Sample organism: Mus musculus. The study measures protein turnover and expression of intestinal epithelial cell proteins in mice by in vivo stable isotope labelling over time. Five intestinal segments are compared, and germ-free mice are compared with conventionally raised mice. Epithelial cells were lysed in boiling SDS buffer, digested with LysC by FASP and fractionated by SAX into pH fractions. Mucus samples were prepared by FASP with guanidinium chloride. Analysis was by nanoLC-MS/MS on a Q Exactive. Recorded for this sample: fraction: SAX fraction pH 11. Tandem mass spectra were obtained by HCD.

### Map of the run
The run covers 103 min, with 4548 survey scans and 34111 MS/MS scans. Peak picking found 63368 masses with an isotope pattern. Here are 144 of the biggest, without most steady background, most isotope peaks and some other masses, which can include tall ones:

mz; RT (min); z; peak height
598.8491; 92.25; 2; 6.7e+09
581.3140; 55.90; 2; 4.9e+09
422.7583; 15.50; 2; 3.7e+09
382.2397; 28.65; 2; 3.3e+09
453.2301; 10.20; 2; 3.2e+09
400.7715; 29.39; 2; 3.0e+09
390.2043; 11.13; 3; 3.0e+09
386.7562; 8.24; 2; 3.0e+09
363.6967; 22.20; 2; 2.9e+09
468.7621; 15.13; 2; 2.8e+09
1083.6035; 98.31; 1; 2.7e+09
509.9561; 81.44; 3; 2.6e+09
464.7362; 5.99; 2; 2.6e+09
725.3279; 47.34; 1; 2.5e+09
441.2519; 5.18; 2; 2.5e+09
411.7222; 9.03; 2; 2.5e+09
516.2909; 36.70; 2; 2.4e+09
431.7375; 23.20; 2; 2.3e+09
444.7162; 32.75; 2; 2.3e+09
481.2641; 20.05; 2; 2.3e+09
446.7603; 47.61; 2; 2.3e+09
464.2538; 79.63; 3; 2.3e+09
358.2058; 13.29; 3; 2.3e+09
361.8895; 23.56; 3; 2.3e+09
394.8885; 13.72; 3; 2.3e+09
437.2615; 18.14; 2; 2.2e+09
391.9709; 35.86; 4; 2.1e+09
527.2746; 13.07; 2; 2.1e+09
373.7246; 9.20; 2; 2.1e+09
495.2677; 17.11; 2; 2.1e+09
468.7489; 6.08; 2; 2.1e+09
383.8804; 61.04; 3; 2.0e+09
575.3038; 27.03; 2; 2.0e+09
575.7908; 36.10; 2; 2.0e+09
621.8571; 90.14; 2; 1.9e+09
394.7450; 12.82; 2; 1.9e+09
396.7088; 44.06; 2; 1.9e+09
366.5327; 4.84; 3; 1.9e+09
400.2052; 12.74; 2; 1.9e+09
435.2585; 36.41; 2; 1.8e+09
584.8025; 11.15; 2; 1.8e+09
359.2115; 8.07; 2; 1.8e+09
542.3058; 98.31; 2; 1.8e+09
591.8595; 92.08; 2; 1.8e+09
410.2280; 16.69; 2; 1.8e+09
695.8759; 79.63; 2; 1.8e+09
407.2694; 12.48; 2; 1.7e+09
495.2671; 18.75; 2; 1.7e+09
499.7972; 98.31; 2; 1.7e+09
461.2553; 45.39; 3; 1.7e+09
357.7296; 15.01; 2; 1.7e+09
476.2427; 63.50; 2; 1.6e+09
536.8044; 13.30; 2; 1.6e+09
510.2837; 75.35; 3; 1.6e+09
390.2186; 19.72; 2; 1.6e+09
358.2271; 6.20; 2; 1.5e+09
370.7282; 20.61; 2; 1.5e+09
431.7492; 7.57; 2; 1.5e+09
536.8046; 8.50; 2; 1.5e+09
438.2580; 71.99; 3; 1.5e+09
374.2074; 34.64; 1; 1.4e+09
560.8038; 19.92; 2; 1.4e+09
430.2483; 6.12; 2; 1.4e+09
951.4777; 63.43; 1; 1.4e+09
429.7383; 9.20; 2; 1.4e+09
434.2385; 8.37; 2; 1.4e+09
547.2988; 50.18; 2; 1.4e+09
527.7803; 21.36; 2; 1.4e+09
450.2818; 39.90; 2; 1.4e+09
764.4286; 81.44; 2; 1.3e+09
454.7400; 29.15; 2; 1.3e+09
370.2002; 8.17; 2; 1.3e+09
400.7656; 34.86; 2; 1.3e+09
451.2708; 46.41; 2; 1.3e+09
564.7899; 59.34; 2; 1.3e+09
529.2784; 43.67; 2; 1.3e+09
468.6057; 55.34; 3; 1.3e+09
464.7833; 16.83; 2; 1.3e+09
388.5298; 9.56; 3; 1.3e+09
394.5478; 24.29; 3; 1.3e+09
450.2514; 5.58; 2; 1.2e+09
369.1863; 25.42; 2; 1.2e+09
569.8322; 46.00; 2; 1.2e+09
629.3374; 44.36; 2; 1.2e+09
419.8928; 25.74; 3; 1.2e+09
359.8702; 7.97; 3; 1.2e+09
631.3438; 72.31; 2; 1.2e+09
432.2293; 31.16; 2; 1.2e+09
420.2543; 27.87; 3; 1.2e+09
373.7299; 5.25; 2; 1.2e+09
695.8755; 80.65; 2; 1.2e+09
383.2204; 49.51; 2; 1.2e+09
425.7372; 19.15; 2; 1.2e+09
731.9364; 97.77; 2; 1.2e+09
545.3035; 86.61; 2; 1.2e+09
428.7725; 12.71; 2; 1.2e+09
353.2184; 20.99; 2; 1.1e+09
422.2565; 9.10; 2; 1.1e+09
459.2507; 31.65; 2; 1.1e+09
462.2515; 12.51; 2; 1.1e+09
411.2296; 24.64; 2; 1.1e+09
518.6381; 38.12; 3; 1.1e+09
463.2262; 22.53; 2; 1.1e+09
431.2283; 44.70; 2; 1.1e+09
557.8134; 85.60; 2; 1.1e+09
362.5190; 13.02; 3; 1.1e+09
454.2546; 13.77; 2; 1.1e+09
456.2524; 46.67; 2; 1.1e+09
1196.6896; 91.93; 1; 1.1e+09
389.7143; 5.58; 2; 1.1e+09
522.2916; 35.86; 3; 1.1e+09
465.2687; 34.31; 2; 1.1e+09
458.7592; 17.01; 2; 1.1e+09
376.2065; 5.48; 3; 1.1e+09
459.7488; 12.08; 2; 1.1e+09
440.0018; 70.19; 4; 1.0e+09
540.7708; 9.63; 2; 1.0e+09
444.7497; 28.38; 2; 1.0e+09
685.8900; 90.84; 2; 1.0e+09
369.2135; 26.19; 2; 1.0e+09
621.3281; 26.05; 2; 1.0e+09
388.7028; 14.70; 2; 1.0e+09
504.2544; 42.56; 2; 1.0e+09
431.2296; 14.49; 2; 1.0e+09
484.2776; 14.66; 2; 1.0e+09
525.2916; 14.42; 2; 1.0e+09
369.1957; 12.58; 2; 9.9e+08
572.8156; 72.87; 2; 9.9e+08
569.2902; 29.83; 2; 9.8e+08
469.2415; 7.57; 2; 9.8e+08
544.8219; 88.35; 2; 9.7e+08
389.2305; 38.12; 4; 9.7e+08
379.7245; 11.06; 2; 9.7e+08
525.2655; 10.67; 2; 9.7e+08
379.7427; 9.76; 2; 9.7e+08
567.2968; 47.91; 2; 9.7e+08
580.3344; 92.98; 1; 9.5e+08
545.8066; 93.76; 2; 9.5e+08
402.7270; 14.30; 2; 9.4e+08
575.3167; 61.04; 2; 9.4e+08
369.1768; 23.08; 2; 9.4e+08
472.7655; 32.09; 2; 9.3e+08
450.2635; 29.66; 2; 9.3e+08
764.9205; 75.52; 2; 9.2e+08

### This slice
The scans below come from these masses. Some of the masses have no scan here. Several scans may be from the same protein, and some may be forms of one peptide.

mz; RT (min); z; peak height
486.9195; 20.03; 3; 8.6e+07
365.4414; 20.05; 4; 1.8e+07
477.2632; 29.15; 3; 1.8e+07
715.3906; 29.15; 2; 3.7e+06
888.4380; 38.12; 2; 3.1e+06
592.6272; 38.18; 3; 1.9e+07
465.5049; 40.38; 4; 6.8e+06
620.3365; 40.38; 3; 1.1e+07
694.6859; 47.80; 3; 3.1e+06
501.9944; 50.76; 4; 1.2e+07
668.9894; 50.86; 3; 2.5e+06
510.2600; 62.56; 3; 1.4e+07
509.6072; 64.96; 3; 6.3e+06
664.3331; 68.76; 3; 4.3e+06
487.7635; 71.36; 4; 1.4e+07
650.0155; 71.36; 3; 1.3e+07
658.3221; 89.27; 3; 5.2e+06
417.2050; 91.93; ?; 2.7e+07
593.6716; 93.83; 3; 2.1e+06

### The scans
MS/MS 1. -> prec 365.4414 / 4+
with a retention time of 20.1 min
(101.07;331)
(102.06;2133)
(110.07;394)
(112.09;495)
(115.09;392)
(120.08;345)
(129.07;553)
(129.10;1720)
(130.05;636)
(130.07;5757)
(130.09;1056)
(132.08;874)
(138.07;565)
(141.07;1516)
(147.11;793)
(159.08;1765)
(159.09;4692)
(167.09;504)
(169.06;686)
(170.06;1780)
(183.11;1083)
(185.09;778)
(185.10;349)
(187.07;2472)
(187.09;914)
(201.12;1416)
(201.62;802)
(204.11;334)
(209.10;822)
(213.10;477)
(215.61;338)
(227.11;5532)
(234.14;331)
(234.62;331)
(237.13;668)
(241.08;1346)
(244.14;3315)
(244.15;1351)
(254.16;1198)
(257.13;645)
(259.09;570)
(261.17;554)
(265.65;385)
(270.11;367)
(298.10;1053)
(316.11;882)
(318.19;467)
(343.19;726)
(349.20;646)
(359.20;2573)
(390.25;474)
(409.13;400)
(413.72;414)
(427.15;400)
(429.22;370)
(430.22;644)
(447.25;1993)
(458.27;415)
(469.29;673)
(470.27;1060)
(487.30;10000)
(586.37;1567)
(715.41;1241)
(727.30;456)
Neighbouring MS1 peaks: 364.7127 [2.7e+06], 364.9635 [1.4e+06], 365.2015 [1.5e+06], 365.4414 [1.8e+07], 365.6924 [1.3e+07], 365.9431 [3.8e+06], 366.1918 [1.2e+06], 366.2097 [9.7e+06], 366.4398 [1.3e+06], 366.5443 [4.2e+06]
Fragment matches: {"imm. Q": 101.07, "imm. E": 102.06, "imm. R-NH3": 112.09, "y1-H2O": 129.10, "y1-NH3": 130.09, "y1": 147.11, "int. GE-CO": 159.08, "imm. W": 159.09, "int. GE-H2O": 169.06, "int. GE": 187.07, "b3²⁺": 215.61, "b2-NH3": 227.11, "y2": 234.14, "int. EE-H2O": 241.08, "b2": 244.14, "y4²⁺": 244.15, "int. PR": 254.16, "int. EE": 259.09, "int. GEE-H2O": 298.10, "int. GEE": 316.11, "int. RW": 343.19, "y6-H2O²⁺": 349.20, "y3": 390.25, "y7-H2O²⁺": 413.72, "b3": 430.22, "y4-H2O": 469.29, "y4-NH3": 470.27, "y4": 487.30, "y5": 586.37, "y6": 715.41}
Possible peptides:
1) SRWQGEEVPRSK	99%

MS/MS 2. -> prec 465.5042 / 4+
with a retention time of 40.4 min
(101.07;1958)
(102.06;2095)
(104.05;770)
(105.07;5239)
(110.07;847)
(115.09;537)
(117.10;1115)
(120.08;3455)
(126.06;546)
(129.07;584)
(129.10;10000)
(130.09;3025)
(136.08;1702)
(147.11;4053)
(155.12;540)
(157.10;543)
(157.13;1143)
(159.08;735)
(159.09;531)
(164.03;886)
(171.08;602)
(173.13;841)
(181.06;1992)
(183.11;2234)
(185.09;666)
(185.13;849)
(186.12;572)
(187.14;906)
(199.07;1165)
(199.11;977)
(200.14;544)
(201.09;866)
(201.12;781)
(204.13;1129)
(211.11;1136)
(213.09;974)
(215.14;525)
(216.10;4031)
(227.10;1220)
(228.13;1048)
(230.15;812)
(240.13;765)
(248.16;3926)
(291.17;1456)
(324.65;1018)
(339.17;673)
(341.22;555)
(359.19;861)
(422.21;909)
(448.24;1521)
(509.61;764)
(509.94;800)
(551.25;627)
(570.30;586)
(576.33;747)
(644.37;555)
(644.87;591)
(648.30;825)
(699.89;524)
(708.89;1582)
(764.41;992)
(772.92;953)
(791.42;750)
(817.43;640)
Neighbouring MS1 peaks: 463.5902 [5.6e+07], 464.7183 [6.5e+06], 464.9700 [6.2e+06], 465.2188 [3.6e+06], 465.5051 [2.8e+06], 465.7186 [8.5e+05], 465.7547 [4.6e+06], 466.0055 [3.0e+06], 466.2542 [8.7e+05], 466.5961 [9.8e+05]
Fragment matches: {"imm. Q": 101.07, "imm. E": 102.06, "y1-H2O": 129.10, "y1-NH3": 130.09, "y1": 147.11, "b2-NH3": 199.07, "b2": 216.10, "y2-H2O": 230.15, "y2": 248.16, "y3-H2O": 359.19, "y4": 448.24, "y5": 576.33, "y11²⁺": 644.37, "y11²⁺ isotope": 644.87, "y12-H2O²⁺": 699.89, "y12²⁺": 708.89, "y13-NH3²⁺": 764.41, "y13²⁺": 772.92, "y7": 791.42}
Possible peptides:
1) SQVQEVRQLSQKAETK	99%

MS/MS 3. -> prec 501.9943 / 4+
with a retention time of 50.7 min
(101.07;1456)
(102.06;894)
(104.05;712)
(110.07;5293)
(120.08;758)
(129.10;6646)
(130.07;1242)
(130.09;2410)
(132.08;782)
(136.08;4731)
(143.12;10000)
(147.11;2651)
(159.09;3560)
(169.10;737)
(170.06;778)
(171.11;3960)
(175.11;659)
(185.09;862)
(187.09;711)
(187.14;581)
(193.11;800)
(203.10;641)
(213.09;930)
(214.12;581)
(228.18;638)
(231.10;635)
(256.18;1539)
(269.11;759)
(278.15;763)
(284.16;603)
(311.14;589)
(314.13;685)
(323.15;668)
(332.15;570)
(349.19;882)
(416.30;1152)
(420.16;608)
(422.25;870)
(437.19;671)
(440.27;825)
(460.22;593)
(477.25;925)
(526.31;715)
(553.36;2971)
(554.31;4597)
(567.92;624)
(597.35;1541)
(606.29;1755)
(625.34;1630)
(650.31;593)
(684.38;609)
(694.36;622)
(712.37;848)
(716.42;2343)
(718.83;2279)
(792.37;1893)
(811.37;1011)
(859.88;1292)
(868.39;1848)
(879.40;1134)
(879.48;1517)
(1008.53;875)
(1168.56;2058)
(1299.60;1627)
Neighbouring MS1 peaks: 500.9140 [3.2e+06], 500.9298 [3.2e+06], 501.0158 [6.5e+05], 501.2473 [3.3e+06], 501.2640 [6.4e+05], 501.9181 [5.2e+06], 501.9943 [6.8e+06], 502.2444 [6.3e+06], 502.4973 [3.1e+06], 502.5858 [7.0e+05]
Fragment matches: {"imm. Q": 101.07, "imm. E": 102.06, "imm. M": 104.05, "imm. H": 110.07, "y1-H2O": 129.10, "y1-NH3": 130.09, "imm. Y": 136.08, "a2": 143.12, "y1": 147.11, "b2": 171.11, "int. VN": 214.12, "int. HM": 269.11, "int. GQH": 323.15, "y3": 416.30, "int. NGQH": 437.19, "y4": 553.36, "y9²⁺": 650.31, "y5": 716.42, "y10²⁺": 718.83, "y12²⁺": 811.37, "y13-NH3²⁺": 859.88, "y13²⁺": 868.39, "y6": 879.48, "y7": 1008.53, "y8": 1168.56, "y9": 1299.60}
Possible peptides:
1) VAVNGQHMC[Carbamidomethyl]EYYHRLK	99%

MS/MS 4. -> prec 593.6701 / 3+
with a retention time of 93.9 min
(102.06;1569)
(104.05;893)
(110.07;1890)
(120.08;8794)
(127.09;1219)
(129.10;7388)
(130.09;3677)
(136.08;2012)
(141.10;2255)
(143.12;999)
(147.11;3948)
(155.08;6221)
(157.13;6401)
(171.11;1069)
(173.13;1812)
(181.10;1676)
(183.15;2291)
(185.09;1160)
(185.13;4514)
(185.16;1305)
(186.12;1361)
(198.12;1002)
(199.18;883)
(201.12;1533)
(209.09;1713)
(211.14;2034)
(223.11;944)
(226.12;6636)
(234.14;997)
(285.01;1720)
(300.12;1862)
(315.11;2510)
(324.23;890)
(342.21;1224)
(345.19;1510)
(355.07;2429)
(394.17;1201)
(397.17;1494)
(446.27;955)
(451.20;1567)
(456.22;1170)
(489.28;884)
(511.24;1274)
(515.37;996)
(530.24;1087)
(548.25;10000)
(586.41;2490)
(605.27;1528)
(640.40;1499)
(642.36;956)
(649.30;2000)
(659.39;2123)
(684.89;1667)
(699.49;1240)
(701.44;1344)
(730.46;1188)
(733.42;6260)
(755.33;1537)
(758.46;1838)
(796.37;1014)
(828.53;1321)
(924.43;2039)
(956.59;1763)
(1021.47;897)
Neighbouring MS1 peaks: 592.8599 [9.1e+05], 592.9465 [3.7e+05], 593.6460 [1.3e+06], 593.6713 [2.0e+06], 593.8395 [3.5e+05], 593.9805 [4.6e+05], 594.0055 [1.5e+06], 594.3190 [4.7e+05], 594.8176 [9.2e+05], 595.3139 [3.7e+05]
Fragment matches: {"imm. E": 102.06, "y1-H2O": 129.10, "y1-NH3": 130.09, "y1": 147.11, "a2": 157.13, "b2": 185.13, "int. PSD": 300.12, "int. PPSD": 397.17, "y4": 515.37, "y5": 586.41, "y12²⁺": 684.89, "y6": 699.49, "y13²⁺": 733.42, "y7": 828.53, "y8": 956.59}
Possible peptides:
1) LAEPPSDIQEIALRVK	99%

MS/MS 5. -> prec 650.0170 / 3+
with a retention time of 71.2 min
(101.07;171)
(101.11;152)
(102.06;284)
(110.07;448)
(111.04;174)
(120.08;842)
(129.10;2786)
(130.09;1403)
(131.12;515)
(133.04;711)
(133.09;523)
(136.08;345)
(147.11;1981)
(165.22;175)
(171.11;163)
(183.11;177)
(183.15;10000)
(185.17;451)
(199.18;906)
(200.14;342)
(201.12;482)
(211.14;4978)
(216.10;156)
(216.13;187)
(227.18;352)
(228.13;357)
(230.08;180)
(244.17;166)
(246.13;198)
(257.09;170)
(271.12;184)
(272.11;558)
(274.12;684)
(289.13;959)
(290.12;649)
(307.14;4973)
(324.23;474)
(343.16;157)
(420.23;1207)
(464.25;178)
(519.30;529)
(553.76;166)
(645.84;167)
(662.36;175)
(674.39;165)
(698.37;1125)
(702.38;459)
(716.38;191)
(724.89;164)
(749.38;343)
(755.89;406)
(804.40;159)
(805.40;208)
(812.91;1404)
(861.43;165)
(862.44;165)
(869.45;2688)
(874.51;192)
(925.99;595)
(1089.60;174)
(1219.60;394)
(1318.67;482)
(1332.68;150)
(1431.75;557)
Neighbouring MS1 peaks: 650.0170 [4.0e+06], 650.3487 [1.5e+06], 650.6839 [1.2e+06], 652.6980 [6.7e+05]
Fragment matches: {"imm. Q": 101.07, "imm. K": 101.11, "imm. E": 102.06, "imm. F": 120.08, "y1-H2O": 129.10, "y1-NH3": 130.09, "imm. C(cam)": 133.04, "y1": 147.11, "a2": 183.15, "int. LL-CO": 199.18, "int. LN-CO": 200.14, "b2": 211.14, "int. SQ": 216.10, "int. LL": 227.18, "int. LN": 228.13, "int. ND": 230.08, "int. LC[Carbamidomethyl]-CO": 246.13, "int. LC[Carbamidomethyl]": 274.12, "y2-H2O": 289.13, "y2-NH3": 290.12, "y2": 307.14, "b3": 324.23, "int. LND": 343.16, "y3": 420.23, "y4": 519.30, "y11²⁺": 698.37, "y6": 749.38, "y12²⁺": 755.89, "y13-NH3²⁺": 804.40, "y13²⁺": 812.91, "y14²⁺": 869.45, "y15²⁺": 925.99}
Possible peptides:
1) PLLNDSQFRKTEVLC[Carbamidomethyl]K	90%

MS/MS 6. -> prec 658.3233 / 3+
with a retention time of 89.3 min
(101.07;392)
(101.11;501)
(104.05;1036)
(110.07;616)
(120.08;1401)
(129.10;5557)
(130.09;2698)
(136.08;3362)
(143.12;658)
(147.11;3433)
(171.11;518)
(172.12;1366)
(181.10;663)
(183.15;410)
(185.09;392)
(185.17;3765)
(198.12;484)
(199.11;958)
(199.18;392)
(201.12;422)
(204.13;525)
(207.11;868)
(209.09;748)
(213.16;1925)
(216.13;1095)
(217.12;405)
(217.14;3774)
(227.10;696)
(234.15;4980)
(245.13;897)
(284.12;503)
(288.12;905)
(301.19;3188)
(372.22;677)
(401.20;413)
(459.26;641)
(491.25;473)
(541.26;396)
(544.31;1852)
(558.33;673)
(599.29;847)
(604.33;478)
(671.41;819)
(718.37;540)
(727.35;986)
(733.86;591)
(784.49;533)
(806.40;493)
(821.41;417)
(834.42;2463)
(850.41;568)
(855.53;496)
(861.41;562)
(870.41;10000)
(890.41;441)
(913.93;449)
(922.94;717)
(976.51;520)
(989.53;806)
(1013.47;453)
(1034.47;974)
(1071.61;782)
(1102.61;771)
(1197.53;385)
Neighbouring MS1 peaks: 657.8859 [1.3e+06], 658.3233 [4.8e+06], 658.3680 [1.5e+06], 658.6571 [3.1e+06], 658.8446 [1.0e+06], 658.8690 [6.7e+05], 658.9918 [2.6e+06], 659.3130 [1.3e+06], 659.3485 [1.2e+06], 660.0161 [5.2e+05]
Fragment matches: {"imm. Q": 101.07, "imm. K": 101.11, "imm. F": 120.08, "y1-H2O": 129.10, "y1-NH3": 130.09, "imm. Y": 136.08, "y1": 147.11, "a2": 181.10, "int. PS": 185.09, "b2": 209.09, "y2-H2O": 216.13, "y2-NH3": 217.12, "y2": 234.15, "b5": 599.29, "b6": 727.35, "b12²⁺": 733.86, "b15-H2O²⁺": 861.41, "b15²⁺": 870.41, "b7": 890.41, "b16²⁺": 913.93, "b9": 1034.47, "b10": 1197.53}
Possible peptides:
1) [Gln->pyro-Glu]-QPSFRQYSGYLRASDSK	99%

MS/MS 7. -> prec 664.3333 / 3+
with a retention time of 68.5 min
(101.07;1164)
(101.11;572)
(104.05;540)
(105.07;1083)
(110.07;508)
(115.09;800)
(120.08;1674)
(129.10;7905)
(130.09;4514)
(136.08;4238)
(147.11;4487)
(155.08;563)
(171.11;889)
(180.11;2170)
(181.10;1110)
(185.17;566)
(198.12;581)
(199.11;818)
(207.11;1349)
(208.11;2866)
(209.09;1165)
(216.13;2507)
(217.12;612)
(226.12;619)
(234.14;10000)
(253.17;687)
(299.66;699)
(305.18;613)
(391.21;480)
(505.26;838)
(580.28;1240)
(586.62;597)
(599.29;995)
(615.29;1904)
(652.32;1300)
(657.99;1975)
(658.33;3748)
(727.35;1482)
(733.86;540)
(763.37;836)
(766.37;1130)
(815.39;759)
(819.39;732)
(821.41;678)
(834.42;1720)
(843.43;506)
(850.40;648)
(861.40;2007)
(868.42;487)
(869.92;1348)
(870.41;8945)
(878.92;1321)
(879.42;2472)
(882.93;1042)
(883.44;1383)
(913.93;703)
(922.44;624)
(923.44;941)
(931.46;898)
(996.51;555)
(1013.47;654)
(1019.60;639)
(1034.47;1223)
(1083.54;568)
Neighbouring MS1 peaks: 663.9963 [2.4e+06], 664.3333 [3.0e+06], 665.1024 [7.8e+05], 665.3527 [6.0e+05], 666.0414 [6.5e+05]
Fragment matches: {"a1": 101.07, "imm. K": 101.11, "imm. F": 120.08, "y1-H2O": 129.10, "y1-NH3": 130.09, "imm. Y": 136.08, "y1": 147.11, "a2": 198.12, "b2-H2O": 208.11, "b2-NH3": 209.09, "y2-H2O": 216.13, "y2-NH3": 217.12, "b2": 226.12, "y2": 234.14, "b5-H2O²⁺": 299.66, "int. SFR": 391.21, "b5-NH3": 599.29, "y11-NH3²⁺": 615.29, "parent-H2O³⁺": 657.99, "parent-NH3³⁺": 658.33, "b6-NH3": 727.35, "b12-NH3²⁺": 733.86, "b14²⁺": 821.41, "b15-H2O²⁺": 869.92, "b15-NH3²⁺": 870.41, "b15²⁺": 878.92, "b15²⁺ isotope": 879.42, "y15²⁺": 882.93, "y15²⁺ isotope": 883.44, "b16-NH3²⁺": 913.93, "b16²⁺": 922.44, "y16²⁺": 931.46, "y9": 996.51, "b9-NH3": 1034.47, "y10": 1083.54}
Possible peptides:
1) QPSFRQYSGYLRASDSK with an M+1 precursor	90%

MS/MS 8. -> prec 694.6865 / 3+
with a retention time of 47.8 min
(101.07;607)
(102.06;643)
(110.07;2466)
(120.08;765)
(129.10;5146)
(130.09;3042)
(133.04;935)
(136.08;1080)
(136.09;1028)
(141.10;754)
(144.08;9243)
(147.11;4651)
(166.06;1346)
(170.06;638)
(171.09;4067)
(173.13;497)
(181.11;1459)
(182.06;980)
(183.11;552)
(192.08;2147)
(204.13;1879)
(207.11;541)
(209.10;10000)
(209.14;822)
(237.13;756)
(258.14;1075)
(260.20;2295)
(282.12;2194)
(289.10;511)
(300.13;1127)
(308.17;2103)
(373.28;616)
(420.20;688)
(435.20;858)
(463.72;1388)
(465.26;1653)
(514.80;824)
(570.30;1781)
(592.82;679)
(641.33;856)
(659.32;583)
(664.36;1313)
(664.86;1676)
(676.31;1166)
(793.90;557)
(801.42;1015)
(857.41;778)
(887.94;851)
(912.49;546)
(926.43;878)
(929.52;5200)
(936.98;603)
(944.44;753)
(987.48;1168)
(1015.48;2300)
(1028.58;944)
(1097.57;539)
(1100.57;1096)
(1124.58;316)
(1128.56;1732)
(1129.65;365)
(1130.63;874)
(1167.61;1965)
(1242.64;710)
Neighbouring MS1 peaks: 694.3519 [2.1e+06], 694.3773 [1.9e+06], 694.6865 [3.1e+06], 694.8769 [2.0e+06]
Fragment matches: {"imm. Q": 101.07, "imm. E": 102.06, "imm. H": 110.07, "y1-H2O": 129.10, "y1-NH3": 130.09, "imm. C(cam)": 133.04, "y1": 147.11, "a2": 181.11, "b2": 209.10, "y2-NH3": 258.14, "b3": 308.17, "y3": 435.20, "y5-H2O": 659.32, "y16²⁺": 936.98}
Possible peptides:
1) AHVTSPEADRQVLLEC[Carbamidomethyl]QK with an M+1 precursor	60%

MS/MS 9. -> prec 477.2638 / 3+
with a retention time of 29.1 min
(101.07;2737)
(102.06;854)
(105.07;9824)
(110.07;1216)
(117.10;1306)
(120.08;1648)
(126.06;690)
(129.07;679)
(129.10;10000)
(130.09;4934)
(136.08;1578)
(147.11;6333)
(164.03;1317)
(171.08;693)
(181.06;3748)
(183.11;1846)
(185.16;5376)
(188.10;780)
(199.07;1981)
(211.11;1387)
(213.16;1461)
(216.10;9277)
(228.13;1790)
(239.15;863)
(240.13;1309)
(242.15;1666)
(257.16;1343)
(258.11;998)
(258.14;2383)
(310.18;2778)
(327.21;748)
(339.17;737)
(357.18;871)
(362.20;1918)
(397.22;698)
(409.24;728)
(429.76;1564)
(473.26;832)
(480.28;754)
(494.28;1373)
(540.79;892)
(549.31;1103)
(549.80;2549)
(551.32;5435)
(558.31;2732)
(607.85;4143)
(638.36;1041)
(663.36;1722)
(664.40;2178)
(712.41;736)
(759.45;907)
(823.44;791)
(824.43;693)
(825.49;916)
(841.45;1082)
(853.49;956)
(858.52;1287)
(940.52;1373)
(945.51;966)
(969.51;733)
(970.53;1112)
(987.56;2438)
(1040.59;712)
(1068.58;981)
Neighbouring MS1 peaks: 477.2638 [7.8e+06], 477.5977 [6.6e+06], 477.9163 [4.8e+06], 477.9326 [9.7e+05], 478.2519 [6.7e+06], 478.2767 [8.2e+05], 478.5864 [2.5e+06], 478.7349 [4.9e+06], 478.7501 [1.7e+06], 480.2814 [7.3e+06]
Against scan 2, this peptide measures about 429.22 Da lighter. Recurring here: that scan's b2 and y1. Shifted by that mass, divided by the ion's charge: scan 2's y7 to 362.20 (y3 here), y11²⁺ to 429.76 (y7²⁺ here), y12²⁺ to 494.28 (y8²⁺ here), y13²⁺ to 558.31 (y9²⁺ here).
Fragment matches: {"imm. Q": 101.07, "imm. E": 102.06, "y1-H2O": 129.10, "y1-NH3": 130.09, "y1": 147.11, "a2": 188.10, "b2-NH3": 199.07, "b2": 216.10, "y2-H2O": 257.16, "y2-NH3": 258.14, "int. VQE-H2O": 339.17, "int. VQE": 357.18, "y3": 362.20, "y7²⁺": 429.76, "y8²⁺": 494.28, "y9-H2O²⁺": 549.31, "y9-NH3²⁺": 549.80, "y9²⁺": 558.31, "y10²⁺": 607.85, "y11-NH3²⁺": 663.36, "y6": 759.45, "y7": 858.52, "y8-NH3": 970.53, "y8": 987.56, "a9": 1040.59, "b9": 1068.58}
Possible peptides:
1) SQVQEVRQLSQK	99%

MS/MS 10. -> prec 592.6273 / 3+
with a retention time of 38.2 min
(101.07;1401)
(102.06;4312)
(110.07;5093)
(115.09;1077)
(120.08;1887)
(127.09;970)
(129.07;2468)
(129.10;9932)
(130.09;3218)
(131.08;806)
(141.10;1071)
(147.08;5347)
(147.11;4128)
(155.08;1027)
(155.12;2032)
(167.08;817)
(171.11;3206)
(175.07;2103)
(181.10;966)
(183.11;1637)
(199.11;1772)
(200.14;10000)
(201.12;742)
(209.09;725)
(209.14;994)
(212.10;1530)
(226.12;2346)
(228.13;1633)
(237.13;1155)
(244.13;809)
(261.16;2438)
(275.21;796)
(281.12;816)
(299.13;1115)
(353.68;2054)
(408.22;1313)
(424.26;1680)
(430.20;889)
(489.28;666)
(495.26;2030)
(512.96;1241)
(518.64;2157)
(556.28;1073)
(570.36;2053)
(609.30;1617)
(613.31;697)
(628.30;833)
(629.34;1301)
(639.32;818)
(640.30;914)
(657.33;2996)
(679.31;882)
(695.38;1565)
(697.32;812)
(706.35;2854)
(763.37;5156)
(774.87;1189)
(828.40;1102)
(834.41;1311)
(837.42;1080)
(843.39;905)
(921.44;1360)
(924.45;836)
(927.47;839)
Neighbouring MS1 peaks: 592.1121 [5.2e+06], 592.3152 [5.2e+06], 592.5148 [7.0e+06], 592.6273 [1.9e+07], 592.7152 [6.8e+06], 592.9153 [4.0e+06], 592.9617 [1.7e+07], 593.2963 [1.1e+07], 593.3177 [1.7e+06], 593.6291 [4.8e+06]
Fragment matches: {"int. AG-CO": 101.07, "imm. F": 120.08, "int. GP-CO": 127.09, "int. AG": 129.07, "y1-H2O": 129.10, "y1-NH3": 130.09, "y2²⁺": 131.08, "y1": 147.11, "int. GP": 155.08, "int. IG": 171.11, "int. TP-H2O": 181.10, "int. TP": 199.11, "a2": 200.14, "int. PN": 212.10, "int. AGP": 226.12, "b2": 228.13, "y2-NH3": 244.13, "y2": 261.16, "int. PNS-H2O": 281.12, "int. PNS": 299.13, "y6²⁺": 353.68, "y3": 408.22, "int. GRDT": 430.20, "y4": 495.26, "b5": 556.28, "y5": 609.30, "a6": 629.34, "b6-H2O": 639.32, "b6-NH3": 640.30, "b6": 657.33, "y6": 706.35, "y7": 763.37, "y15²⁺": 774.87, "y8": 834.41, "b8-H2O": 837.42, "y9": 921.44, "b9-H2O": 924.45}
Possible peptides:
1) NIGRDTPTSAGPNSFNK	99%

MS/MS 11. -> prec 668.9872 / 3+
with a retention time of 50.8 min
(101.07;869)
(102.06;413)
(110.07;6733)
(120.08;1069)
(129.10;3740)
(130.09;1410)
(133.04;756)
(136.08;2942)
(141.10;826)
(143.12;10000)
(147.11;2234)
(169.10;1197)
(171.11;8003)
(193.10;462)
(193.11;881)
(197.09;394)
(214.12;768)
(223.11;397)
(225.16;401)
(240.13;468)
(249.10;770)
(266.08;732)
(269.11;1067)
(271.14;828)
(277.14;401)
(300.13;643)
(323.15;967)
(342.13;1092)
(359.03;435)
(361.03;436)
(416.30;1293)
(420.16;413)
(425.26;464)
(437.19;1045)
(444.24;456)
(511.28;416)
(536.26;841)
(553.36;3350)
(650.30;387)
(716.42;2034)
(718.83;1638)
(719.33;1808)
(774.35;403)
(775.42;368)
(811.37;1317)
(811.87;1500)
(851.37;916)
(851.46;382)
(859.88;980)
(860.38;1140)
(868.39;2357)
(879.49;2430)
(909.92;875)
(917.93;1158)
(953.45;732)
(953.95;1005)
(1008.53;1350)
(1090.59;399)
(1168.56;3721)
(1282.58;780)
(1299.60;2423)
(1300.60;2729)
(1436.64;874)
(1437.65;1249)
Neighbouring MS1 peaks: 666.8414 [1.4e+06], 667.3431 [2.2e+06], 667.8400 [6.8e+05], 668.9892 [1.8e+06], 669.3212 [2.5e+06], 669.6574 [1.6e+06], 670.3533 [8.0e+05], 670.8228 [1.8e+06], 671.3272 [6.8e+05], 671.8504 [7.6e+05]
The same neutral mass as scan 3, at another charge and at about the same time. Recurring here: that scan's y6, y7, y8, y9, y9²⁺, y10²⁺, y12²⁺ and y13²⁺.
Fragment matches: {"imm. Q": 101.07, "imm. E": 102.06, "imm. H": 110.07, "y1-H2O": 129.10, "y1-NH3": 130.09, "imm. C(cam)": 133.04, "imm. Y": 136.08, "a2": 143.12, "y1": 147.11, "b2": 171.11, "int. VN": 214.12, "int. HM": 269.11, "int. VNG": 271.14, "int. NGQ": 300.13, "int. GQH": 323.15, "y3": 416.30, "int. NGQH": 437.19, "y4": 553.36, "y9²⁺": 650.30, "y5": 716.42, "y10²⁺": 718.83, "y10²⁺ isotope": 719.33, "y11-NH3²⁺": 774.35, "y12²⁺": 811.37, "y12²⁺ isotope": 811.87, "y13-NH3²⁺": 859.88, "y13-NH3²⁺ isotope": 860.38, "y13²⁺": 868.39, "y6": 879.49, "y14²⁺": 917.93, "y15²⁺": 953.45, "y15²⁺ isotope": 953.95, "y7": 1008.53, "y8": 1168.56, "y9-NH3": 1282.58, "y9": 1299.60, "y9 isotope": 1300.60, "y10": 1436.64, "y10 isotope": 1437.65}
Possible peptides:
1) VAVNGQHMC[Carbamidomethyl]EYYHRLK	99%

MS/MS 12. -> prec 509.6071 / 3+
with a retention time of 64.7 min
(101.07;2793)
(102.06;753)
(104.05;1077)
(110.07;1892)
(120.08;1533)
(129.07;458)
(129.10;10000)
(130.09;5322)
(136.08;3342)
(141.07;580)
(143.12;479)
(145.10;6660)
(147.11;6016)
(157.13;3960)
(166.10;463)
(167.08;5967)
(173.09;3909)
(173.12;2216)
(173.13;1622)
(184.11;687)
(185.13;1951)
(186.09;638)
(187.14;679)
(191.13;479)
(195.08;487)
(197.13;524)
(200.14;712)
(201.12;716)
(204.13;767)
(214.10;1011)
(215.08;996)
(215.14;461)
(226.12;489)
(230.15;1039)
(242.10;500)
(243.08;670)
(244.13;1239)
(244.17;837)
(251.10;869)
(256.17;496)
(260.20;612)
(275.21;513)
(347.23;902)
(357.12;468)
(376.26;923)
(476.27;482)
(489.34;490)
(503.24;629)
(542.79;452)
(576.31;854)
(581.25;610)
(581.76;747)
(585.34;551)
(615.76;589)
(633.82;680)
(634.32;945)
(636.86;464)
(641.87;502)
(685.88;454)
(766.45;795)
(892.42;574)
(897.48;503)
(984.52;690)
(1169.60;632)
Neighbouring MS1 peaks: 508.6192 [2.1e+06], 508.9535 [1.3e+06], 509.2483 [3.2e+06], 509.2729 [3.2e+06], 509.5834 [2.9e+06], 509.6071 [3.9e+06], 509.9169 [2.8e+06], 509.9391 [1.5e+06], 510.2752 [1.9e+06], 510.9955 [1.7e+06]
Fragment matches: {"imm. M": 104.05, "y1-H2O": 129.10, "y1-NH3": 130.09, "imm. Y": 136.08, "a2": 145.10, "y1": 147.11, "b2": 173.09, "b3-H2O": 226.12, "b3": 244.13, "int. AAI": 256.17, "y2": 275.21, "y3": 376.26, "y4": 489.34, "y6": 766.45, "y7": 897.48, "y8": 984.52, "y10": 1169.60}
Possible peptides:
1) TAAIANSMNYLTKK with an M+1 precursor	99%

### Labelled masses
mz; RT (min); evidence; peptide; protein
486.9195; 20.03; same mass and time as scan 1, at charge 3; SRWQGEEVPRSK; Lima1
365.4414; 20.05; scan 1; SRWQGEEVPRSK; Lima1
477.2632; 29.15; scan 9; SQVQEVRQLSQK; Diablo
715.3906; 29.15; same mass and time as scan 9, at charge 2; SQVQEVRQLSQK; Diablo
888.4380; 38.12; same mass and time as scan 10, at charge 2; NIGRDTPTSAGPNSFNK; Pcnp
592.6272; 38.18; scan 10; NIGRDTPTSAGPNSFNK; Pcnp
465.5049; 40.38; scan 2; SQVQEVRQLSQKAETK; Diablo
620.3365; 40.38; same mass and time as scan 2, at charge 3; SQVQEVRQLSQKAETK; Diablo
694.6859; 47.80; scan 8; AHVTSPEADRQVLLEC[Carbamidomethyl]QK with an M+1 precursor (uncertain); Syne2, if the peptide is right
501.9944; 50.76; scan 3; VAVNGQHMC[Carbamidomethyl]EYYHRLK; Lgals9
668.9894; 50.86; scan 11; VAVNGQHMC[Carbamidomethyl]EYYHRLK; Lgals9
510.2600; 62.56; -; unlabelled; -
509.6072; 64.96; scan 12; TAAIANSMNYLTKK with an M+1 precursor; Uggt1
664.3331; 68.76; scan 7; QPSFRQYSGYLRASDSK with an M+1 precursor; Ctsa
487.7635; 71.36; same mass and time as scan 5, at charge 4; PLLNDSQFRKTEVLC[Carbamidomethyl]K; -
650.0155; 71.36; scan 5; PLLNDSQFRKTEVLC[Carbamidomethyl]K; -
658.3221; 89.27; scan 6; [Gln->pyro-Glu]-QPSFRQYSGYLRASDSK; Ctsa
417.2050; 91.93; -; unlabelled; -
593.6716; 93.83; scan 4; LAEPPSDIQEIALRVK; Syne2

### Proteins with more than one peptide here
- Scans 2 and 9: 2 peptides of Diablo IAP-binding mitochondrial protein (Diablo, Q9JIQ3). These scans cover residues 190-205 of its 237 residues.